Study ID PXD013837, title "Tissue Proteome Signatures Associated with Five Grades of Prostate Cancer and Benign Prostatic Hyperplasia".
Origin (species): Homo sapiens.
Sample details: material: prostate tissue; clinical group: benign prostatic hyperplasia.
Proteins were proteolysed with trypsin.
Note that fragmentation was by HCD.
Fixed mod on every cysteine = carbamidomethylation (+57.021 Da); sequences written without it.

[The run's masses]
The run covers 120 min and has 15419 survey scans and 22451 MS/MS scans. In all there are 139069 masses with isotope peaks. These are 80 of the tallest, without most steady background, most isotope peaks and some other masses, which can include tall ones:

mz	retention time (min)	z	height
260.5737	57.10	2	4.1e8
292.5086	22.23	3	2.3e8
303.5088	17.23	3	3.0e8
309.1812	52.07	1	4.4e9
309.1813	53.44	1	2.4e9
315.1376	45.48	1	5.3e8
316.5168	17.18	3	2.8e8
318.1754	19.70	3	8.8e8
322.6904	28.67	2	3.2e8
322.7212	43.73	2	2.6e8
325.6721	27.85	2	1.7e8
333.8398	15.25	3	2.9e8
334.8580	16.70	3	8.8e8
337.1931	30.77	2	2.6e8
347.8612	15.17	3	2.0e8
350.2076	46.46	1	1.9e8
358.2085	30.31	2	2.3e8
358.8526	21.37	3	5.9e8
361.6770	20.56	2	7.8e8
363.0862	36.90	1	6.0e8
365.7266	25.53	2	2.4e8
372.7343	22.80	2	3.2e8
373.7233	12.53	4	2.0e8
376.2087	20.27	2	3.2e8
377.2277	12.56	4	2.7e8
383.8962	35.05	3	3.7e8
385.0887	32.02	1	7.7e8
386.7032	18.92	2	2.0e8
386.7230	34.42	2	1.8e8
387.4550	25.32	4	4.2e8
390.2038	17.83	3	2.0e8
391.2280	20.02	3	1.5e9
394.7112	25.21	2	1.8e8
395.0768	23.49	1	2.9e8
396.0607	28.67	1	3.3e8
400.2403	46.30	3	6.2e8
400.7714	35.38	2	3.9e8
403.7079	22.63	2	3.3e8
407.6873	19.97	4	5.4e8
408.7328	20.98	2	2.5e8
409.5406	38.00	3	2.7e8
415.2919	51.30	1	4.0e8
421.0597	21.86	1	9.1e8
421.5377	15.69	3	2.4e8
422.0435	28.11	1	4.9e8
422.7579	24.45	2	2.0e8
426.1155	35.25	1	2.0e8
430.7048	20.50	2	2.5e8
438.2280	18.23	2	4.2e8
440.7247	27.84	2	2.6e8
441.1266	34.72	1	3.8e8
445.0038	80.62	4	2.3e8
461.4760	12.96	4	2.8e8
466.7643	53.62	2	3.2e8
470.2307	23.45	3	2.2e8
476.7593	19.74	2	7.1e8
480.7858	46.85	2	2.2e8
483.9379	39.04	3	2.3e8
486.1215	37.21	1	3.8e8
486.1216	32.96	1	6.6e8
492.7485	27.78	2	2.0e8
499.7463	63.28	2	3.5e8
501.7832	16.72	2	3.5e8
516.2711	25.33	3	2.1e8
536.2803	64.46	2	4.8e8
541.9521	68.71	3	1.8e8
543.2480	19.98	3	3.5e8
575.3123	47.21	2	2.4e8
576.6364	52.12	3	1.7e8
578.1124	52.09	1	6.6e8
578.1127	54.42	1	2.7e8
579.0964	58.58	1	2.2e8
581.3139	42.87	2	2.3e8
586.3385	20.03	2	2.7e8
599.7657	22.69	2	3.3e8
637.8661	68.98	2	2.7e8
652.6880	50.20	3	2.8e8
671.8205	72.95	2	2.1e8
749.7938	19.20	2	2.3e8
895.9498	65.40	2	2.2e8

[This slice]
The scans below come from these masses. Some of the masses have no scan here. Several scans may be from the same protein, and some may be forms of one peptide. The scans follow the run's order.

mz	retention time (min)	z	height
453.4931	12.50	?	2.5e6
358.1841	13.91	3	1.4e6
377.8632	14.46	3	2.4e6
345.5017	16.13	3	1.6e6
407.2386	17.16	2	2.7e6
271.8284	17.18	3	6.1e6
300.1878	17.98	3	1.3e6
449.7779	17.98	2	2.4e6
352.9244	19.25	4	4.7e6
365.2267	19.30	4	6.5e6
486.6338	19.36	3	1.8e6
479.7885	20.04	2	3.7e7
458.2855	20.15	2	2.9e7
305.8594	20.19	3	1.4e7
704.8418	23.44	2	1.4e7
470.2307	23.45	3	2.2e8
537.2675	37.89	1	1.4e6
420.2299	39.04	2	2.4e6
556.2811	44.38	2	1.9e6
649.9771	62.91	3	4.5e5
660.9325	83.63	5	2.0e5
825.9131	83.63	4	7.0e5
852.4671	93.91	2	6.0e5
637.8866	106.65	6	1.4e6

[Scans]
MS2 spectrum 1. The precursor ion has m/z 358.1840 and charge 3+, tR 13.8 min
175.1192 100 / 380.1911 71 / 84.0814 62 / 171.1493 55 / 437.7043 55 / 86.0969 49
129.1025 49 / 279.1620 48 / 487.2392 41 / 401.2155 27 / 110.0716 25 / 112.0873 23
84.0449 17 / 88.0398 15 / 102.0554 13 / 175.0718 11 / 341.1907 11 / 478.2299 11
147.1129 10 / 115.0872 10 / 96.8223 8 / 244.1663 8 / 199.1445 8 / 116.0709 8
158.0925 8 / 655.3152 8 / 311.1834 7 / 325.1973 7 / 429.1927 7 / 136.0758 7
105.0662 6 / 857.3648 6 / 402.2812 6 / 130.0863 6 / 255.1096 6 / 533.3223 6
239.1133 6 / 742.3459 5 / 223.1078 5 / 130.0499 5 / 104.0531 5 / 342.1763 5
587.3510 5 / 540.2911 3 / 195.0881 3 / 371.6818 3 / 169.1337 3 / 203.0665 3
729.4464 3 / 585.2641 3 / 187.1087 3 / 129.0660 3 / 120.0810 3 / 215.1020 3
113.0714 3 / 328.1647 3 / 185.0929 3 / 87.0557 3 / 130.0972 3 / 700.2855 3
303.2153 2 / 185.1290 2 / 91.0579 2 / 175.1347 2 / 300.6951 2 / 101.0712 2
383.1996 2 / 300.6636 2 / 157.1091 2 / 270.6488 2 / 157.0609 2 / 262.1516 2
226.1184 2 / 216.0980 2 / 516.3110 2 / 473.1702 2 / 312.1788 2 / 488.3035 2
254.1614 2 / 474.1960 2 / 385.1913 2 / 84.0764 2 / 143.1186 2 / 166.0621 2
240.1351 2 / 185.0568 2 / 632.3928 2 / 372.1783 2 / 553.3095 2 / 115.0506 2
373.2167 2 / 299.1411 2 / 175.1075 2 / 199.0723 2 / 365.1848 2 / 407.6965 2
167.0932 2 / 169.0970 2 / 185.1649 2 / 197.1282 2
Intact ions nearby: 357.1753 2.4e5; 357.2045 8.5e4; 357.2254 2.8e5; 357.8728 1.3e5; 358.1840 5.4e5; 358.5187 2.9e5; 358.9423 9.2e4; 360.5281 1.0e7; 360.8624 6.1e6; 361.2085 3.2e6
Fragment annotation:
175.1192,y1 +R
401.2155,y3 +PE
279.1620,y4^2 +R
380.1911,y6^2 +SD
437.7043,y7^2 +D
487.2392,y8^2 +V
199.1445,b2 +VV
157.1091,y1-H2O
158.0925,y1-NH3
540.2911,y4-NH3
270.6488,y4-NH3^2
328.1647,y5-NH3^2
742.3459,y6-NH3
371.6818,y6-NH3^2
429.1927,y7-NH3^2
478.2299,y8-H2O^2
171.1493,a2
175.0718,int(DS-CO)
185.0568,int(DS-H2O)
187.1087,int(VD-CO)
203.0665,int(DS)
215.1020,int(VD)
254.1614,int(RP)
474.1960,int(DSDR)
84.0449,imm. E-H2O
88.0398,imm. D
102.0554,imm. E
112.0873,imm. R-NH3
Candidates, best first:
  VVDSDRPER: 99%

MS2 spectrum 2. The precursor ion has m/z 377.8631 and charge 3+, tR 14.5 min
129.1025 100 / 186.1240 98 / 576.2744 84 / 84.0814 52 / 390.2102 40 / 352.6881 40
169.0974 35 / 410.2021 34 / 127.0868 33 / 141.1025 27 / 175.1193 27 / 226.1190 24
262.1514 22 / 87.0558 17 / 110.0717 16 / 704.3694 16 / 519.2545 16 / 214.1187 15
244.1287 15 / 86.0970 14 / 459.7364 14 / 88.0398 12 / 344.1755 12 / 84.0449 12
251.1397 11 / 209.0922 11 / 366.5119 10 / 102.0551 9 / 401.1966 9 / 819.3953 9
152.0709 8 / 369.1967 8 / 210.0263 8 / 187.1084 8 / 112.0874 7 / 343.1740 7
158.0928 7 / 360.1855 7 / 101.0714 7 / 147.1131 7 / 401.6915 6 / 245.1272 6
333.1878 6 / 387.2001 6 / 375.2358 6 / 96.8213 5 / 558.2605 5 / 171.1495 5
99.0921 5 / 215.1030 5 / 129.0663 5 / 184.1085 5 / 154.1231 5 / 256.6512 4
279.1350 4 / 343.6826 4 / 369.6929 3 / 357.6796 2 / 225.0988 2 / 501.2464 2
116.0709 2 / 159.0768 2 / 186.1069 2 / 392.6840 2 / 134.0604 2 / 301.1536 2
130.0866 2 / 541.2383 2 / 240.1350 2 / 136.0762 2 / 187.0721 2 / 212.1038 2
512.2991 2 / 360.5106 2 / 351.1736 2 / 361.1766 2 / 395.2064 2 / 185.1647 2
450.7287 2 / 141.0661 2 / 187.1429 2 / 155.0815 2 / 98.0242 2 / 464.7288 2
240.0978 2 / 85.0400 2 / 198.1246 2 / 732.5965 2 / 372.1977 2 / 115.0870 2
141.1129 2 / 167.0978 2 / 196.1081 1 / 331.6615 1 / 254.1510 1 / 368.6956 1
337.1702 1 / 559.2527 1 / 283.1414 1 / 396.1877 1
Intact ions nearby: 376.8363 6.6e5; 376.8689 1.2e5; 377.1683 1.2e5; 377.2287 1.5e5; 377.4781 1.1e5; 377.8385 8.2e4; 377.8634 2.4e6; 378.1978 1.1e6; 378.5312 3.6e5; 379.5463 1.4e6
Fragment annotation:
175.1193,y1 +R
262.1514,y2 +S
333.1878,y3 +A
167.0978,y3^2
390.2102,y4 +G
519.2545,y5 +E
576.2744,y6 +G
704.3694,y7 +K
352.6881,y7^2
819.3953,y8 +D
410.2021,y8^2
459.7364,y9^2 +V
214.1187,b2 +NV
158.0928,y1-NH3
245.1272,y2-NH3
372.1977,y4-H2O
501.2464,y5-H2O
558.2605,y6-H2O
559.2527,y6-NH3
343.6826,y7-H2O^2
344.1755,y7-NH3^2
401.1966,y8-H2O^2
401.6915,y8-NH3^2
450.7287,y9-H2O^2
196.1081,b2-H2O
87.0558,a1
186.1240,a2
101.0714,int(GA-CO)
129.0663,int(GA)
141.0661,int(AS-H2O)
159.0768,int(AS)
187.0721,int(GE)
187.1084,int(VD-CO)
215.1030,int(VD)
244.1287,int(DK)
301.1536,int(DKG)
84.0449,imm. E-H2O
84.0814,imm. K-NH3
88.0398,imm. D
102.0551,imm. E
112.0874,imm. R-NH3
Candidates, best first:
  NVVDKGEGASR: 99%

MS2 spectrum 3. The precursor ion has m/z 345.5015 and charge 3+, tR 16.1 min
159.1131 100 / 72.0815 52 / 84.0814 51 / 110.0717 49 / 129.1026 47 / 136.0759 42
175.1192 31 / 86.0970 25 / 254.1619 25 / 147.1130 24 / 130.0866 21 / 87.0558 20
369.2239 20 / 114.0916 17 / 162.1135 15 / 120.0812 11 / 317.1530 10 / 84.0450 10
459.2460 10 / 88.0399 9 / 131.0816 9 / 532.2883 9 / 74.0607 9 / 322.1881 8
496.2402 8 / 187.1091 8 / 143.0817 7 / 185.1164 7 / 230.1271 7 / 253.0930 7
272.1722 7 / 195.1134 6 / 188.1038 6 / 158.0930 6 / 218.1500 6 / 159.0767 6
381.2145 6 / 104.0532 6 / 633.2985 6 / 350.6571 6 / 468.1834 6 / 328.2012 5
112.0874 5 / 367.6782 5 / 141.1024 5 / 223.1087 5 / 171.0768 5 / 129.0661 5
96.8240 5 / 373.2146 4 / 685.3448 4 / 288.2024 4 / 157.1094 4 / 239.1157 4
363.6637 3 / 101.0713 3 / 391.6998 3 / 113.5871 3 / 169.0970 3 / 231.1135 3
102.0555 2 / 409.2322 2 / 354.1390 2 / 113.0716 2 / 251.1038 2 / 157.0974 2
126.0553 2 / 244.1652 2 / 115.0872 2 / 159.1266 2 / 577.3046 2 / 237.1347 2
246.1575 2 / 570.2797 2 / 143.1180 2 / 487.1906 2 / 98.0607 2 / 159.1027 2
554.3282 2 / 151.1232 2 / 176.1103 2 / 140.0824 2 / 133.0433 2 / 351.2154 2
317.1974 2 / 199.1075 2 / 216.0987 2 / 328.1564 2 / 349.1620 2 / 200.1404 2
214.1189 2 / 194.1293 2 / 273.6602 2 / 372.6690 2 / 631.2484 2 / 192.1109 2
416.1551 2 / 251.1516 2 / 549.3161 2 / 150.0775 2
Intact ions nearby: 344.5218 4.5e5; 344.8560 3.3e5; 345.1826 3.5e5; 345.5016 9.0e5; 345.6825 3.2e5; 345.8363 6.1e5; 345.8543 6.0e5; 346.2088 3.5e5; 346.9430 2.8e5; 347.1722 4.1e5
Fragment annotation:
147.1130,y1 +K
74.0607,y1^2
218.1500,y2 +A
381.2145,y3 +Y
496.2402,y4 +D
633.2985,y5 +H
317.1530,y5^2
367.6782,y6^2 +T
187.1091,b2 +SV
129.1026,y1-H2O
130.0866,y1-NH3
200.1404,y2-H2O
169.0970,b2-H2O
159.1131,a2
354.1390,int(THD)
416.1551,int(HDY)
468.1834,int(NTHD)
487.1906,int(HDYA)
72.0815,imm. V
84.0814,imm. K-NH3
87.0558,imm. N
88.0399,imm. D
110.0717,imm. H
136.0759,imm. Y
Candidates, best first:
  SVNTHDYAK: 99%

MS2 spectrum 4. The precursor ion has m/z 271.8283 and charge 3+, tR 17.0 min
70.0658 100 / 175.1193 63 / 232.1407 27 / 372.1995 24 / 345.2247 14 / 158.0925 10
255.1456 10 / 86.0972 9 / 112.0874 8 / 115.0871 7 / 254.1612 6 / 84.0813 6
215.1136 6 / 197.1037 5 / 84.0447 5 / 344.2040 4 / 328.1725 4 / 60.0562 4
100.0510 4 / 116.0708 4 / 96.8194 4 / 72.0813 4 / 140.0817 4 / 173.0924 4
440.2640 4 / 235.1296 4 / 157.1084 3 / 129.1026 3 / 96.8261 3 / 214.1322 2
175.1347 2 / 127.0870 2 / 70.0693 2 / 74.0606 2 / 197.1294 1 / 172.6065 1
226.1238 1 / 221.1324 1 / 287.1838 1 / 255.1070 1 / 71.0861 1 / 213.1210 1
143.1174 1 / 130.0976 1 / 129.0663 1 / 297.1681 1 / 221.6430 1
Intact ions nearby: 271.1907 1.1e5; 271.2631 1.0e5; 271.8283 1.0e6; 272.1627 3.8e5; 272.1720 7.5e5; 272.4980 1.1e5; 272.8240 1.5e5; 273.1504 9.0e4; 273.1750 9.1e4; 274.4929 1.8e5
Fragment annotation:
175.1193,y1 +R
232.1407,y2 +G
345.2247,y3 +L
221.6430,y4^2 +P
214.1322,b2 +GR
158.0925,b3^2 +T
372.1995,b4 +G
235.1296,b5^2 +P
157.1084,y1-H2O
215.1136,y2-NH3
197.1037,b2-NH3
297.1681,b3-H2O
226.1238,b5-H2O^2
287.1838,a3
344.2040,a4
70.0658,imm. P
74.0606,imm. T
86.0972,imm. L/I
112.0874,imm. R-NH3
Candidates, best first:
  GRTGPLGR: 99%

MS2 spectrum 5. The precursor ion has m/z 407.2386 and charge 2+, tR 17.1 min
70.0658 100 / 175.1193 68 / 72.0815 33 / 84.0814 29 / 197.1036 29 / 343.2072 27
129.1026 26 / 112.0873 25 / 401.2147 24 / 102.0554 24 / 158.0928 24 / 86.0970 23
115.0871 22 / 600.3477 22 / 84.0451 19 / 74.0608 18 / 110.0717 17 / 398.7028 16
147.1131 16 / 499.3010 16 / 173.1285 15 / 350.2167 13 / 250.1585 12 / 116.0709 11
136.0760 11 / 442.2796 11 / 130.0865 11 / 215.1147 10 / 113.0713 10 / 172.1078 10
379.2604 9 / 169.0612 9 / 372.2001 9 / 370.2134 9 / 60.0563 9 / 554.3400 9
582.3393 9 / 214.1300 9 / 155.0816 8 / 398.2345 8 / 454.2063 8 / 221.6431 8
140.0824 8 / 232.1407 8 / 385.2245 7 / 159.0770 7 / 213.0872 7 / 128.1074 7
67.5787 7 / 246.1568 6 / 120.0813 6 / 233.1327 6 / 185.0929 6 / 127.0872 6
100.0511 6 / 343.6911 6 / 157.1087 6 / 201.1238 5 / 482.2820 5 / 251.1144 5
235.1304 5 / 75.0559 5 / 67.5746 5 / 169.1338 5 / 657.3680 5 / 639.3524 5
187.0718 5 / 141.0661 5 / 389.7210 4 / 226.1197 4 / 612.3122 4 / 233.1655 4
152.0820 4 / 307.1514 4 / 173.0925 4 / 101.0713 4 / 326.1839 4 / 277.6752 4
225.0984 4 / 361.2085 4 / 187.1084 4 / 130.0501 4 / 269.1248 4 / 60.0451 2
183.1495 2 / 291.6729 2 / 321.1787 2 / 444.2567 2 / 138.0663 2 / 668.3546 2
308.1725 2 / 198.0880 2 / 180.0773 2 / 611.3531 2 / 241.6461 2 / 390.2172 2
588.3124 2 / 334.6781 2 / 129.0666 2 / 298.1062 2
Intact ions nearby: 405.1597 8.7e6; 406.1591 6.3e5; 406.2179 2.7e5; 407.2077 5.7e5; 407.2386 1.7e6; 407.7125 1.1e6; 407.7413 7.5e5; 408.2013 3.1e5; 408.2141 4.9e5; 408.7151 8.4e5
Same neutral mass as scan 4, in a different charge state and at about the same time. Shared peaks include scan 4's b2, b4, b5^2, y1, y2 and y4^2.
Fragment annotation:
175.1193,y1 +R
232.1407,y2 +G
442.2796,y4 +PL
221.6431,y4^2
499.3010,y5 +G
600.3477,y6 +T
214.1300,b2 +GR
372.2001,b4 +TG
235.1304,b5^2 +P
582.3393,b6 +L
291.6729,b6^2
157.1087,y1-H2O
158.0928,y1-NH3
215.1147,y2-NH3
370.2134,y7-NH3^2
197.1036,b2-NH3
554.3400,a6
398.2345,prec-H2O^2
70.0658,imm. P
74.0608,imm. T
86.0970,imm. L/I
112.0873,imm. R-NH3
Candidates, best first:
  GRTGPLGR: 98%

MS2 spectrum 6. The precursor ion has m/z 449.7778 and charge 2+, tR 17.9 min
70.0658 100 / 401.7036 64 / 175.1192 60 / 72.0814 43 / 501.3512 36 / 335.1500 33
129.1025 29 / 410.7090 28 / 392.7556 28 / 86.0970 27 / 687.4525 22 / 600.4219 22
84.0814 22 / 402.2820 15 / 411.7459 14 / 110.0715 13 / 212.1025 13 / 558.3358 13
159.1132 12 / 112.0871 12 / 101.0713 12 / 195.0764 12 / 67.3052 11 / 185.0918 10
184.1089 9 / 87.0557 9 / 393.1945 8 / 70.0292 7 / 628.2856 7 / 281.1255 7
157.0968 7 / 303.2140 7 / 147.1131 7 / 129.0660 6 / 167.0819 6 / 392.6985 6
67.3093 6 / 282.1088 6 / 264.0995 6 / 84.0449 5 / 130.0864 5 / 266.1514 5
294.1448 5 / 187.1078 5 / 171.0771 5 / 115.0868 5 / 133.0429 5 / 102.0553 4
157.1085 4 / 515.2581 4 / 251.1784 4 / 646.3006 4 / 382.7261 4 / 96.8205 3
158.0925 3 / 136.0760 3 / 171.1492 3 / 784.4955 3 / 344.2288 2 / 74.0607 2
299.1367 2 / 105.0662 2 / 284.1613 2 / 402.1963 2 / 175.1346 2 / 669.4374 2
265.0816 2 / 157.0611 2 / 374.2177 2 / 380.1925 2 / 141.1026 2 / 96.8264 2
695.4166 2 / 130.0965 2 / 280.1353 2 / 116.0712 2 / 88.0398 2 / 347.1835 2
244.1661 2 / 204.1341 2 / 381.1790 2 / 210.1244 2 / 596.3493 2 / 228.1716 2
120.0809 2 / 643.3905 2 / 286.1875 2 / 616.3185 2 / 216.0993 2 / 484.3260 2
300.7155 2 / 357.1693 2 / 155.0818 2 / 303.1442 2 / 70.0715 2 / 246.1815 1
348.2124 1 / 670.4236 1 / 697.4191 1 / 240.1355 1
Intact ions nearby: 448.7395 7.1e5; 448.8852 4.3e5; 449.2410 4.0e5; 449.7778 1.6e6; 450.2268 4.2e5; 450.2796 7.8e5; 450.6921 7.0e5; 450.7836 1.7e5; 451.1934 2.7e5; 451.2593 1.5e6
Fragment annotation:
175.1192,y1 +R
303.2140,y2 +K
402.2820,y3 +V
501.3512,y4 +V
251.1784,y4^2
600.4219,y5 +V
300.7155,y5^2
687.4525,y6 +S
344.2288,y6^2
784.4955,y7 +P
392.7556,y7^2
212.1025,b2 +NP
299.1367,b3 +S
596.3493,b6 +VVV
157.1085,y1-H2O
158.0925,y1-NH3
286.1875,y2-NH3
484.3260,y4-NH3
669.4374,y6-H2O
670.4236,y6-NH3
195.0764,b2-NH3
281.1255,b3-H2O
282.1088,b3-NH3
380.1925,b4-H2O
381.1790,b4-NH3
87.0557,a1
184.1089,a2
157.0968,int(PS-CO)
159.1132,int(SV-CO)
167.0819,int(PS-H2O)
185.0918,int(PS)
187.1078,int(SV)
228.1716,int(VK)
266.1514,int(PSV-H2O)
284.1613,int(PSV)
70.0658,imm. P
72.0814,imm. V
84.0814,imm. K-NH3
112.0871,imm. R-NH3
Candidates, best first:
  NPSVVVKR: 99%

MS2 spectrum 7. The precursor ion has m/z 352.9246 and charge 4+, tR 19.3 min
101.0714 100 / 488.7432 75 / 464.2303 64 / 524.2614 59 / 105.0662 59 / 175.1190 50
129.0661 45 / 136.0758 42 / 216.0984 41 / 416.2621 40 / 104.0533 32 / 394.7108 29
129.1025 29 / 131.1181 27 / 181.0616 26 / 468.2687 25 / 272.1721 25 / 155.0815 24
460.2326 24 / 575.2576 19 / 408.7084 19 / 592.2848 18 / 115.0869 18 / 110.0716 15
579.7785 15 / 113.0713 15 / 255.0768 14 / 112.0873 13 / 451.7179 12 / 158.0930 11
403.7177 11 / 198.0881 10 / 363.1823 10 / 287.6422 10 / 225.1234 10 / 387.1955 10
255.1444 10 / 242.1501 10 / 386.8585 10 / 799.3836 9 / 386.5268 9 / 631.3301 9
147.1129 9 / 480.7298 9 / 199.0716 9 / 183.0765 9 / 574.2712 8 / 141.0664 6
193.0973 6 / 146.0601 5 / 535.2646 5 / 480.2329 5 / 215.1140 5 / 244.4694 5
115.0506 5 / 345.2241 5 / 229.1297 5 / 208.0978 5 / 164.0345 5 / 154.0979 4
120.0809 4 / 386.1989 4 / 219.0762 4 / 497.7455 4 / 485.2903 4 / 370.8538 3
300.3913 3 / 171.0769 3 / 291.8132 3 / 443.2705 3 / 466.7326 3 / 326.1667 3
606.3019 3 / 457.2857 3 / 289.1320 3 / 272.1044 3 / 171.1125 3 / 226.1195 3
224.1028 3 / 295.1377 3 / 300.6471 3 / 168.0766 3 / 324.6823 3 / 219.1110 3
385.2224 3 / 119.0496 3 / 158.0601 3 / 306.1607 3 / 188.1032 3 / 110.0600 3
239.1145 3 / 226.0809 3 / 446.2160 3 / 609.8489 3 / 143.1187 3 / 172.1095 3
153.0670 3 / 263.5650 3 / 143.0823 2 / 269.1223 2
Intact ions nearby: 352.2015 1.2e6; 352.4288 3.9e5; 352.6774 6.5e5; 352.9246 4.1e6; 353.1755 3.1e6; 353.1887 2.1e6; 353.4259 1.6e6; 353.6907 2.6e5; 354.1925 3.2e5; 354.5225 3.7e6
Fragment annotation:
175.1190,y1 +R
272.1721,y2 +P
485.2903,y4 +GR
324.6823,y5^2 +Y
403.7177,y7^2 +TG
497.7455,y9^2 +GM
129.0661,b2 +GA
216.0984,b3 +S
158.0930,y1-NH3
255.1444,y2-NH3
468.2687,y4-NH3
631.3301,y5-NH3
394.7108,y7-H2O^2
460.2326,y8-H2O^2
488.7432,y9-H2O^2
524.2614,y10-H2O^2
198.0881,b3-H2O
101.0714,a2
188.1032,a3
104.0533,imm. M
112.0873,imm. R-NH3
136.0758,imm. Y
Candidates, best first:
  GASQAGMTGYGRPR: 99%

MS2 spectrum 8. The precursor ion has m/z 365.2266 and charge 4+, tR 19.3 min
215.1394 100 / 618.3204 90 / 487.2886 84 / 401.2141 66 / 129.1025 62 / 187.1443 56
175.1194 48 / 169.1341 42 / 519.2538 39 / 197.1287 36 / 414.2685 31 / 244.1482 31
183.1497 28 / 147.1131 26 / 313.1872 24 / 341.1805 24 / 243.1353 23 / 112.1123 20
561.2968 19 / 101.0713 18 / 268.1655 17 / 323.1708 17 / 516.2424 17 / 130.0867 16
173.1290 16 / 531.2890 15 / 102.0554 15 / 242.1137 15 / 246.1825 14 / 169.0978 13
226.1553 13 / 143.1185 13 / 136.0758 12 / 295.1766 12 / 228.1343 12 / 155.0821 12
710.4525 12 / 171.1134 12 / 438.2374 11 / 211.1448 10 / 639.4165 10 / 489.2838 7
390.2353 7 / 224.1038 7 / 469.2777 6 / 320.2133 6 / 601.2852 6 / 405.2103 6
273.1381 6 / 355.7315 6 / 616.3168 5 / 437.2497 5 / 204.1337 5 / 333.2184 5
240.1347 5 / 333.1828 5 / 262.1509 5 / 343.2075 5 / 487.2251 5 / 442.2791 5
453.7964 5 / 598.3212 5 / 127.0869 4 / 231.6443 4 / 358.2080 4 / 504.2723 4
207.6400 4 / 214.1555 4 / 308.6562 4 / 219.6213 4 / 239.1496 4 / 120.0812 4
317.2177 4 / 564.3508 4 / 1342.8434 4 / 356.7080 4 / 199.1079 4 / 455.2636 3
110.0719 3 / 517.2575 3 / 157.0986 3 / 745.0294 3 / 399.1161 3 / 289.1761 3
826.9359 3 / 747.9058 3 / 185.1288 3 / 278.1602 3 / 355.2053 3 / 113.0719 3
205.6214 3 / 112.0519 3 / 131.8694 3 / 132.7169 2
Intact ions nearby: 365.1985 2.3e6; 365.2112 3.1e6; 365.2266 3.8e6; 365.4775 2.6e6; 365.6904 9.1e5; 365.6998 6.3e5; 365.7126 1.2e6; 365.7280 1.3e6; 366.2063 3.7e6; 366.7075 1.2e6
Fragment annotation:
147.1131,y1 +K
246.1825,y2 +V
317.2177,y3 +A
414.2685,y4 +P
207.6400,y4^2
639.4165,y6 +PK
320.2133,y6^2
710.4525,y7 +A
355.7315,y7^2
453.7964,y9^2 +PV
358.2080,b3 +QKT
455.2636,b4 +P
228.1343,b4^2
129.1025,y1-H2O
130.0867,y1-NH3
239.1496,b2-H2O
240.1347,b2-NH3
341.1805,b3-NH3
437.2497,b4-H2O
438.2374,b4-NH3
219.6213,b4-NH3^2
101.0713,a1
Candidates, best first:
  QKTPPPVAPKPAVK: 99%

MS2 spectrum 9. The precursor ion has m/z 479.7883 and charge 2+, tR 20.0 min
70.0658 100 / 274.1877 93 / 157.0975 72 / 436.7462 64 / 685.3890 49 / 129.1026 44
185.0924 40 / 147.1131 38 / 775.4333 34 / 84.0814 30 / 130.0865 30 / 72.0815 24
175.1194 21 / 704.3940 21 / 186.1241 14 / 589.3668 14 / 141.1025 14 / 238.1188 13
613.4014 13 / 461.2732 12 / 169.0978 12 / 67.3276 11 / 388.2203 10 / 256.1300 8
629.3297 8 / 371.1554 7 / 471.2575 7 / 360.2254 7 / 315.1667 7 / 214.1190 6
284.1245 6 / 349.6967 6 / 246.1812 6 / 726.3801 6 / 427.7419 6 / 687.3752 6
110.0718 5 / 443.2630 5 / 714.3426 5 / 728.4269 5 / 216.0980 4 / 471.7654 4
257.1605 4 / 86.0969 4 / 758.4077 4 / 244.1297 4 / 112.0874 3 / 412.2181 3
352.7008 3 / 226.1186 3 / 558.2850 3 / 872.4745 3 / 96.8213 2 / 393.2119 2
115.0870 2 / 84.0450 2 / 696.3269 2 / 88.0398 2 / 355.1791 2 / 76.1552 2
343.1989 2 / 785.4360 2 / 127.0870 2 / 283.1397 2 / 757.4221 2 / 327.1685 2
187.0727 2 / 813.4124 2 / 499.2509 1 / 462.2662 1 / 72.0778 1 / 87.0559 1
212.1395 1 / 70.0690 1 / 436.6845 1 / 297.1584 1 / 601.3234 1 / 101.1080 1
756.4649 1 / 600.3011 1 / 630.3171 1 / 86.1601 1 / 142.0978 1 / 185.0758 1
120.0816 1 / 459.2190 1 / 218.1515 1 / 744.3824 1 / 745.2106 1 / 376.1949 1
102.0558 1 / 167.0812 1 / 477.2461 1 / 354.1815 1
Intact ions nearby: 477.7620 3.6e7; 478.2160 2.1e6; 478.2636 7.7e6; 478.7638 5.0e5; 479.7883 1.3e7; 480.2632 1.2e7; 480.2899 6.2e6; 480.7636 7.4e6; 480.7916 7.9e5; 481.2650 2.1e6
Fragment annotation: none made
Candidates, best first: no peptide assigned

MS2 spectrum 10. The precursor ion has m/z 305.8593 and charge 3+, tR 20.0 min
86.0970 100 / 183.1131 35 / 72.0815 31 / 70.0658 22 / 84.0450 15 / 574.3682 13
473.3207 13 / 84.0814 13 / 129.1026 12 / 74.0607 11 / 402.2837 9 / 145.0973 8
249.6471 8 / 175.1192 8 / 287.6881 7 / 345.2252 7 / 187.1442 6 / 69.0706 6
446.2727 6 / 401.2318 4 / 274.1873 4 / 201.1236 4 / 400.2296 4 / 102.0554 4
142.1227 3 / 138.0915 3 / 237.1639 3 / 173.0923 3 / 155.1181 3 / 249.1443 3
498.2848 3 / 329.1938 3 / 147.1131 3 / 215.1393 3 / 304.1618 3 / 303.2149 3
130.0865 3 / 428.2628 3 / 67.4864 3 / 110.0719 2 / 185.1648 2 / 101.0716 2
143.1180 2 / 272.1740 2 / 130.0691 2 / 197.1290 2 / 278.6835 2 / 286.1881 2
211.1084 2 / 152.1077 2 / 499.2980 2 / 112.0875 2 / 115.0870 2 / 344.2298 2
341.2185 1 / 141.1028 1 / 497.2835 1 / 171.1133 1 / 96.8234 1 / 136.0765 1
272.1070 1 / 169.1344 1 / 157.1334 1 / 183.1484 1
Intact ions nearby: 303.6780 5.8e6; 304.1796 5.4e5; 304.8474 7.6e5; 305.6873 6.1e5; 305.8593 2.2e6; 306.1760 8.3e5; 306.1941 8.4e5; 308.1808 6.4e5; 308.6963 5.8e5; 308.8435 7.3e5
Fragment annotation:
147.1131,y1 +K
74.0607,y1^2
303.2149,y2 +R
402.2837,y3 +V
473.3207,y4 +A
237.1639,y4^2
574.3682,y5 +T
287.6881,y5^2
344.2298,y6^2 +I
129.1026,y1-H2O
130.0865,y1-NH3
286.1881,y2-NH3
278.6835,y5-H2O^2
211.1084,b2-H2O
102.0554,a1
201.1236,a2
143.1180,int(AV-CO)
145.0973,int(TA-CO)
171.1133,int(AV)
173.0923,int(TA)
187.1442,int(IT-CO)
197.1290,int(IT-H2O)
215.1393,int(IT)
428.2628,int(TAVR)
72.0815,imm. V
84.0450,imm. E-H2O
84.0814,imm. K-NH3
86.0970,imm. L/I
112.0875,imm. R-NH3
Candidates, best first:
  EVITAVRK: 99%

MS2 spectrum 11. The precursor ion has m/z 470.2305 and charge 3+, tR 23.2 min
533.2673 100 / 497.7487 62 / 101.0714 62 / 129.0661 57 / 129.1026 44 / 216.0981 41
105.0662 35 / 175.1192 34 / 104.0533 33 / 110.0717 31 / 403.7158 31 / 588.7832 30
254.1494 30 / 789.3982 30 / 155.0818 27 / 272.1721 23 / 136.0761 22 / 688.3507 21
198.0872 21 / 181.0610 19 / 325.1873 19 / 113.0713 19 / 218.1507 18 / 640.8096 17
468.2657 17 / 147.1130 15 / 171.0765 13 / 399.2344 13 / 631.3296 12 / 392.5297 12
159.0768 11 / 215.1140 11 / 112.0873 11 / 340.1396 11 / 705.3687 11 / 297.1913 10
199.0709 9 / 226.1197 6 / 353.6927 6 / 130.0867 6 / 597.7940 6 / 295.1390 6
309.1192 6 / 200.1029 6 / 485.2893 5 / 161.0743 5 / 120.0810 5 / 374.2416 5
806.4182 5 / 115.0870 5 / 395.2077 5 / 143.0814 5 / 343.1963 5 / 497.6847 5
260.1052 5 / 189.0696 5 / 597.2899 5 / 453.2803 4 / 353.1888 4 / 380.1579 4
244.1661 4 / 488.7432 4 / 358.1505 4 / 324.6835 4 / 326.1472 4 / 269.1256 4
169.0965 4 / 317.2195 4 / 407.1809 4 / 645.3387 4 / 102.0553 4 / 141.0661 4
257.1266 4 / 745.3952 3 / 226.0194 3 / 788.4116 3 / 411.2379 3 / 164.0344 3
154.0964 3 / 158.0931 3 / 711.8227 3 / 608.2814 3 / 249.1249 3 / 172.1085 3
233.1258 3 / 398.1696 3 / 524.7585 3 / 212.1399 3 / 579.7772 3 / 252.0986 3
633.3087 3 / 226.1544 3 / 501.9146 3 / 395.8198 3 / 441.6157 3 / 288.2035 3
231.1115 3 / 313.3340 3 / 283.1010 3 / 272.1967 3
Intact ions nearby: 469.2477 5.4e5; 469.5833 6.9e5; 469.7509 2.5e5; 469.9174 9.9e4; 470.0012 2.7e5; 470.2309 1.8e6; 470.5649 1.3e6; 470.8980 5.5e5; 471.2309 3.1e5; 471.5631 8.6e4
The same neutral mass as scan 7, in a different charge state, but 4 min later. Recurring here: that scan's b2, b3, y1, y2, y4, y5^2, y7^2 and y9^2.
Fragment annotation:
175.1192,y1 +R
272.1721,y2 +P
485.2893,y4 +GR
324.6835,y5^2 +Y
705.3687,y6 +G
353.1888,y6^2
806.4182,y7 +T
403.7158,y7^2
497.7487,y9^2 +GM
533.2673,y10^2 +A
597.2899,y11^2 +Q
640.8096,y12^2 +S
129.0661,b2 +GA
216.0981,b3 +S
158.0931,y1-NH3
468.2657,y4-NH3
631.3296,y5-NH3
688.3507,y6-NH3
788.4116,y7-H2O
789.3982,y7-NH3
395.2077,y7-NH3^2
488.7432,y9-H2O^2
524.7585,y10-NH3^2
588.7832,y11-NH3^2
198.0872,b3-H2O
326.1472,b4-H2O
398.1696,b5-NH3
101.0714,a2
141.0661,int(AS-H2O)
159.0768,int(AS)
161.0743,int(GM-CO)
172.1085,int(QA-CO)
189.0696,int(GM)
200.1029,int(QA)
257.1266,int(QAG)
260.1052,int(AGM)
104.0533,imm. M
112.0873,imm. R-NH3
136.0761,imm. Y
597.7940,y11^2+i
Candidates, best first:
  GASQAGMTGYGRPR: 99%

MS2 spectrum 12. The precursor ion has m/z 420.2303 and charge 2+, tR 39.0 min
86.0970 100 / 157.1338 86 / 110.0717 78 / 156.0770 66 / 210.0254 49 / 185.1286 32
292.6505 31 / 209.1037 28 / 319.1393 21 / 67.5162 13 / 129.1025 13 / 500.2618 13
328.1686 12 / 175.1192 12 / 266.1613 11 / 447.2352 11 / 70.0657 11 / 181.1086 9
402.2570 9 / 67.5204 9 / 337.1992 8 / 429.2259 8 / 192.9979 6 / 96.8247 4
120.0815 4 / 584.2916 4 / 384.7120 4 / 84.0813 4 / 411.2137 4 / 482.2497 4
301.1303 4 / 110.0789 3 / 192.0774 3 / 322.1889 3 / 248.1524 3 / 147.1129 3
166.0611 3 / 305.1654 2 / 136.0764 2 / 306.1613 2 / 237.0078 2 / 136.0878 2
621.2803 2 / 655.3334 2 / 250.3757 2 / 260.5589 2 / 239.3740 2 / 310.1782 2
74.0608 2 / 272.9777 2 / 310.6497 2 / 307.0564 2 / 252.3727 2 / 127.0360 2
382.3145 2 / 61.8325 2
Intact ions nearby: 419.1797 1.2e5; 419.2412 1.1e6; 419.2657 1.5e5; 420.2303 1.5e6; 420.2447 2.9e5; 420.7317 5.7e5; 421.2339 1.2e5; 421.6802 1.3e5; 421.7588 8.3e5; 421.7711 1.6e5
Fragment annotation: none made
Candidates, best first: none found

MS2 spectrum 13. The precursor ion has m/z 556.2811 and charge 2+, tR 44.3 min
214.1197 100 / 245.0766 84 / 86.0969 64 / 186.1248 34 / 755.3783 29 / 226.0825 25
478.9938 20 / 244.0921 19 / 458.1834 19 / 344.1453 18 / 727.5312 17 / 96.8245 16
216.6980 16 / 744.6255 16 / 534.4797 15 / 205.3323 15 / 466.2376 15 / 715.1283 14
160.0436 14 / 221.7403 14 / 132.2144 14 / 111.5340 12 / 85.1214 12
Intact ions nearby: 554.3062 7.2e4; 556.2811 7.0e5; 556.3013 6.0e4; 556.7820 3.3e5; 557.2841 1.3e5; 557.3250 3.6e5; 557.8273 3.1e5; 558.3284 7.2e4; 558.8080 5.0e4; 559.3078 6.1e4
Fragment annotation:
466.2376,y3 +YQR
755.3783,y6 +AFA
244.0921,b2 +QD
226.0825,b2-H2O
86.0969,imm. L/I
Candidates, best first:
  QDIAFAYQR: 55%
  something unlisted: 45%

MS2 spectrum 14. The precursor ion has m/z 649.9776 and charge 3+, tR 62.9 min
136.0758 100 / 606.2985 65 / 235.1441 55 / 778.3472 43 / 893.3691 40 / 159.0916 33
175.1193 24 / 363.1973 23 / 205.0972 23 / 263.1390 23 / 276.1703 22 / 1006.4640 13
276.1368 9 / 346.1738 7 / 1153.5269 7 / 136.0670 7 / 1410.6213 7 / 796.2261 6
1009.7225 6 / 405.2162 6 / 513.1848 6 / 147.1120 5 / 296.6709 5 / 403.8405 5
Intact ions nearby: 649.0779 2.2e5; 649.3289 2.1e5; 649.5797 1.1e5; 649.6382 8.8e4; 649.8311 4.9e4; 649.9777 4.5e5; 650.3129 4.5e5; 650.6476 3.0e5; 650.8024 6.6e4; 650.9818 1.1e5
Fragment annotation:
175.1193,y1 +R
363.1973,y3 +TS
606.2985,y5 +GW
778.3472,y7 +GD
893.3691,y8 +D
1006.4640,y9 +L
1153.5269,y10 +F
1410.6213,y12 +EQ
263.1390,b2 +VY
346.1738,y3-NH3
235.1441,a2
276.1703,int(FK)
405.2162,int(FKE)
136.0758,imm. Y
159.0916,imm. W
Candidates, best first:
  VYFKEQFLDGDGWTSR: 99%

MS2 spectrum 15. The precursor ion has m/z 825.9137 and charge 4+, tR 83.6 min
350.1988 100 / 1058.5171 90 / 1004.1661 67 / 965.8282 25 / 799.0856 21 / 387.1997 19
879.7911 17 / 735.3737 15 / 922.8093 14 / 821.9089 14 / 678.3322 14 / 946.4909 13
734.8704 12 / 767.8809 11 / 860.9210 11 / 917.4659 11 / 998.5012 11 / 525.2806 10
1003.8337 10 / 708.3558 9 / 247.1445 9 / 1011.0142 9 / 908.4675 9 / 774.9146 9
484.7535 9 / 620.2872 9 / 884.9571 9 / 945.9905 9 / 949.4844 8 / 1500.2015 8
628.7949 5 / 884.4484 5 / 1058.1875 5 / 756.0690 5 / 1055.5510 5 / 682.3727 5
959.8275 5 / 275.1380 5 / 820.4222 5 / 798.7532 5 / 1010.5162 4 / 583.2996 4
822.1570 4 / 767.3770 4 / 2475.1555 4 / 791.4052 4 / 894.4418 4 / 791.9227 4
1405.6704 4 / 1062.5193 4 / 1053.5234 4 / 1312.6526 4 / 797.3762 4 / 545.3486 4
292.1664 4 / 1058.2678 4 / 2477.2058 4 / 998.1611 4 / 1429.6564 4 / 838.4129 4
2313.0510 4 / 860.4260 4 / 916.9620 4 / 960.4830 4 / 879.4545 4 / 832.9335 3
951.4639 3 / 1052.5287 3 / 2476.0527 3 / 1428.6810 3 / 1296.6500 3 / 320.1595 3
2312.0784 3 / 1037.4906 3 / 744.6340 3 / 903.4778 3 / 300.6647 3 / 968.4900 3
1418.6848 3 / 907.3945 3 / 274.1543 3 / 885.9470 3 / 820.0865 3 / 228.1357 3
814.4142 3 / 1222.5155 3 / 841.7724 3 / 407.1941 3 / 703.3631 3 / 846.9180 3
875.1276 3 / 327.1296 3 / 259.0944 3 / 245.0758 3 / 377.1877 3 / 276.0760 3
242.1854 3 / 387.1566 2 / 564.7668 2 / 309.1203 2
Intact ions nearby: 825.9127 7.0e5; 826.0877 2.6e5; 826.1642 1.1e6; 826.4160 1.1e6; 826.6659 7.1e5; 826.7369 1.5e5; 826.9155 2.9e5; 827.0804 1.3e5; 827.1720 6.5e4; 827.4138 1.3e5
Fragment annotation:
387.1997,y3 +PDR
300.6647,y5^2 +GR
350.1988,y6^2 +V
814.4142,y7 +D
968.4900,y9 +GP
484.7535,y9^2
564.7668,y10^2 +C
628.7949,y11^2 +Q
678.3322,y12^2 +V
734.8704,y13^2 +I
791.4052,y14^2 +I
884.4484,y15^2 +W
998.5012,y17^2 +VE
798.7532,y20^3 +ERL
841.7724,y21^3 +E
879.4545,y22^3 +L
1003.8337,y25^3 +DEE
1058.1875,y26^3 +Y
292.1664,b2 +KY
407.1941,b3 +D
907.3945,b7
767.3770,b12^2
860.4260,b13^2 +W
916.9620,b14^2 +I
583.2996,y5-NH3
682.3727,y6-NH3
894.4418,y8-NH3
951.4639,y9-NH3
620.2872,y11-NH3^2
274.1543,b2-H2O
275.1380,b2-NH3
525.2806,int(PDVGR)
735.3737,y13^2+i
884.9571,y15^2+i
Candidates, best first:
  KYDEELEERLVEWIIVQCGPDVGRPDR: 99%

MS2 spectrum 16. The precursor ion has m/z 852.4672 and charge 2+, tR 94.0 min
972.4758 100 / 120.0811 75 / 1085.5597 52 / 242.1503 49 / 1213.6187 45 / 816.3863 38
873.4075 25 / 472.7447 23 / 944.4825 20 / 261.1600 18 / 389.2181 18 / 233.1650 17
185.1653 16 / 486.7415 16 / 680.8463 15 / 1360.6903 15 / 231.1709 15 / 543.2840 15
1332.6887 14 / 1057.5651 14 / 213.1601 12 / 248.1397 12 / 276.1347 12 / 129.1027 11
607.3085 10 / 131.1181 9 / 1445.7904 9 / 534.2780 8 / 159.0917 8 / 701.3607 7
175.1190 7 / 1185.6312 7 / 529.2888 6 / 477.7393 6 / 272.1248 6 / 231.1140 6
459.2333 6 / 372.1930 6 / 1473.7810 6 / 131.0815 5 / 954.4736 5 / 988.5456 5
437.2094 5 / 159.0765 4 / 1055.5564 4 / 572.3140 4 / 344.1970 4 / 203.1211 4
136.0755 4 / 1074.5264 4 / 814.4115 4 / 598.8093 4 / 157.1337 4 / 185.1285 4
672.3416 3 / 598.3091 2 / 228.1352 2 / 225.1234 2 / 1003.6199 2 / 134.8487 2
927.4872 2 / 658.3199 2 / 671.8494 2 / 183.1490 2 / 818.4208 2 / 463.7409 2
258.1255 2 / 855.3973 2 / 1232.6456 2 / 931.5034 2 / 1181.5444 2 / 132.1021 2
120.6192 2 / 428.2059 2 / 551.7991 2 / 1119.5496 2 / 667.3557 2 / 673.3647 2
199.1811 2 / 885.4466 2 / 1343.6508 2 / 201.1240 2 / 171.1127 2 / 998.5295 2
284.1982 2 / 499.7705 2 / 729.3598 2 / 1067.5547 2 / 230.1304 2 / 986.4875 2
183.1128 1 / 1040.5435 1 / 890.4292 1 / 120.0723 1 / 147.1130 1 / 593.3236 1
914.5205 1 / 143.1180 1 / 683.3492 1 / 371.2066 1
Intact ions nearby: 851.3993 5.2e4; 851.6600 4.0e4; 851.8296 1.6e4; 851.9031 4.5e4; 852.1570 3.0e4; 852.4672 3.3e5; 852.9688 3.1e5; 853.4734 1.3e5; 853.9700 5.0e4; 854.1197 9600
Fragment annotation:
132.1021,y1 +L
231.1709,y2 +V
159.0765,b2 +SA
459.2333,b5 +GSR
572.3140,b6 +I
701.3607,b7 +E
816.3863,b8 +D
873.4075,b9 +G
437.2094,b9^2
972.4758,b10 +V
486.7415,b10^2
1085.5597,b11 +L
543.2840,b11^2
1213.6187,b12 +Q
607.3085,b12^2
1360.6903,b13 +F
680.8463,b13^2
1473.7810,b14 +L
213.1601,y2-H2O
683.3492,b7-H2O
855.3973,b9-H2O
428.2059,b9-H2O^2
954.4736,b10-H2O
477.7393,b10-H2O^2
1067.5547,b11-H2O
534.2780,b11-H2O^2
598.3091,b12-H2O^2
1343.6508,b13-NH3
131.0815,a2
673.3647,a7
944.4825,a10
1057.5651,a11
1185.6312,a12
1332.6887,a13
233.1650,int(FL-CO)
242.1503,int(LQ)
248.1397,int(QF-CO)
261.1600,int(FL)
272.1248,int(DGV)
276.1347,int(QF)
389.2181,int(LQF)
120.0811,imm. F
Candidates, best first:
  SAGSRIEDGVLQFLVL: 99%

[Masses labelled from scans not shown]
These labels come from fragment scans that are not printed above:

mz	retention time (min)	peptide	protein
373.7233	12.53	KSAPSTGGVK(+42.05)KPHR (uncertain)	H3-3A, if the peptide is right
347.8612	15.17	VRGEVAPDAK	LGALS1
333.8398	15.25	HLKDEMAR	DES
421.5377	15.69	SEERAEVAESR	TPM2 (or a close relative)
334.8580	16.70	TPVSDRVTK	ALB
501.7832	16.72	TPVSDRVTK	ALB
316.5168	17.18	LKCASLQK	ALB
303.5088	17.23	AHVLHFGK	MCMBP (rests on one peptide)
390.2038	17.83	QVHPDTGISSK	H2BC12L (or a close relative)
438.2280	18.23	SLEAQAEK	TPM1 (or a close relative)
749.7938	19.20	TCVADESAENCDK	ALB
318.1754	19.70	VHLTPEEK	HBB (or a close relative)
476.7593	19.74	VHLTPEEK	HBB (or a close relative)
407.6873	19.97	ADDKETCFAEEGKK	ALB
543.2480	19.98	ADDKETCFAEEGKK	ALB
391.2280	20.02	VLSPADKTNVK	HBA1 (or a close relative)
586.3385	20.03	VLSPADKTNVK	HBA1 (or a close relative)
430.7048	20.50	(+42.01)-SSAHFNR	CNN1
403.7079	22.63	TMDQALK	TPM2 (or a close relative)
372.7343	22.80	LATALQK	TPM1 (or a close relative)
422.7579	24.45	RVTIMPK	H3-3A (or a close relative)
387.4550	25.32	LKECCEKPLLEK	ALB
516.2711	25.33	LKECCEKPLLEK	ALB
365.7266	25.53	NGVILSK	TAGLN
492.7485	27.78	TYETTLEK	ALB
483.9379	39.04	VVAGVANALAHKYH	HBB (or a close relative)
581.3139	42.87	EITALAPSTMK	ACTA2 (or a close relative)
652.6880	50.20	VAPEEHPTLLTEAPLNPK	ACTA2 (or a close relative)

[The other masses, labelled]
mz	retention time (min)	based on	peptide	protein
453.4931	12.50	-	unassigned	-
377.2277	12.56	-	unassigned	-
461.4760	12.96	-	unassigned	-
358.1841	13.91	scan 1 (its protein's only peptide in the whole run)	VVDSDRPER	CDH13 (rests on one peptide)
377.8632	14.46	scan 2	NVVDKGEGASR	TNS1
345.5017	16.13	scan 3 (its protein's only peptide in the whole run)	SVNTHDYAK	MATN2 (rests on one peptide)
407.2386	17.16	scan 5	GRTGPLGR	COL6A3
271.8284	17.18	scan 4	GRTGPLGR	COL6A3
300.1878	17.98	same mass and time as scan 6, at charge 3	NPSVVVKR	COL6A3
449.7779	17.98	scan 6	NPSVVVKR	COL6A3
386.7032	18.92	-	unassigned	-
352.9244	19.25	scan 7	GASQAGMTGYGRPR	TAGLN
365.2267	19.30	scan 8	QKTPPPVAPKPAVK	SYNPO2
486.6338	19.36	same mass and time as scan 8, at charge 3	QKTPPPVAPKPAVK	SYNPO2
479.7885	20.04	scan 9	unassigned	-
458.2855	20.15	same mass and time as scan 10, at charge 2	EVITAVRK	COL6A3
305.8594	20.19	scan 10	EVITAVRK	COL6A3
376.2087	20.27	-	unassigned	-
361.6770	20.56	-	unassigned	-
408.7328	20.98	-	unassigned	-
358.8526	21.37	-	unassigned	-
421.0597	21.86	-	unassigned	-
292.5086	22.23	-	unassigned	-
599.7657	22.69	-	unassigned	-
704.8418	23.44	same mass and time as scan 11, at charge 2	GASQAGMTGYGRPR	TAGLN
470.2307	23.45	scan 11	GASQAGMTGYGRPR	TAGLN
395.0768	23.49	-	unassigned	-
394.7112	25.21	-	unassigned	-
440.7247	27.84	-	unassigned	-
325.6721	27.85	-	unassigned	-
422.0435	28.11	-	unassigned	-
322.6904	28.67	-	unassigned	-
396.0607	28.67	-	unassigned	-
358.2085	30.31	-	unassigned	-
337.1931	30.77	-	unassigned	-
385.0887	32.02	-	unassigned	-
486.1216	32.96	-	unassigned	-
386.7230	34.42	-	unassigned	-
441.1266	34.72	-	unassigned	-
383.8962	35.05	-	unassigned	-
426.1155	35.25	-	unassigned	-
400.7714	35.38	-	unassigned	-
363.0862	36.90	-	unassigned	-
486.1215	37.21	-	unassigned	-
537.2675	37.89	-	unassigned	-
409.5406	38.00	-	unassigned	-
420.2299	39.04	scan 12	unassigned	-
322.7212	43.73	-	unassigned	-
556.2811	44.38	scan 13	QDIAFAYQR (uncertain)	ANXA2, if the peptide is right
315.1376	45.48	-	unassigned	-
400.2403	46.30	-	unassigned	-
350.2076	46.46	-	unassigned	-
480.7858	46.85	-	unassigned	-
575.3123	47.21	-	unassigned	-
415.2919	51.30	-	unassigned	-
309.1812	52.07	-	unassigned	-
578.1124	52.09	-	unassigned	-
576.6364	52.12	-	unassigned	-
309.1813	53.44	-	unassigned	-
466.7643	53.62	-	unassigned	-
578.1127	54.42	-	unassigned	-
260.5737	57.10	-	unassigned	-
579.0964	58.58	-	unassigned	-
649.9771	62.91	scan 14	VYFKEQFLDGDGWTSR	CALR
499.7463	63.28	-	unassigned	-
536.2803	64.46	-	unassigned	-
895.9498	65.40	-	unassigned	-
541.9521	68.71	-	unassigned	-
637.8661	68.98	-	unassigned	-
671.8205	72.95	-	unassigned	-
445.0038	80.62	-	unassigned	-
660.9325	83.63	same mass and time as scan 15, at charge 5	KYDEELEERLVEWIIVQCGPDVGRPDR	TAGLN
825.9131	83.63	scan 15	KYDEELEERLVEWIIVQCGPDVGRPDR	TAGLN
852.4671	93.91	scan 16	SAGSRIEDGVLQFLVL	COL6A3
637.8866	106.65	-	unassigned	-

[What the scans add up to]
- Scans 4, 5, 6, 10 and 16: 4 peptides of Collagen alpha-3(VI) chain (COL6A3, P12111). These scans cover residues 507-514, 931-946, 1150-1157 and 2264-2271 of its 3177 residues.
- Scans 7, 11 and 15: 2 peptides of Transgelin (TAGLN, Q01995). These scans cover residues 21-47 and 184-197 of its 201 residues.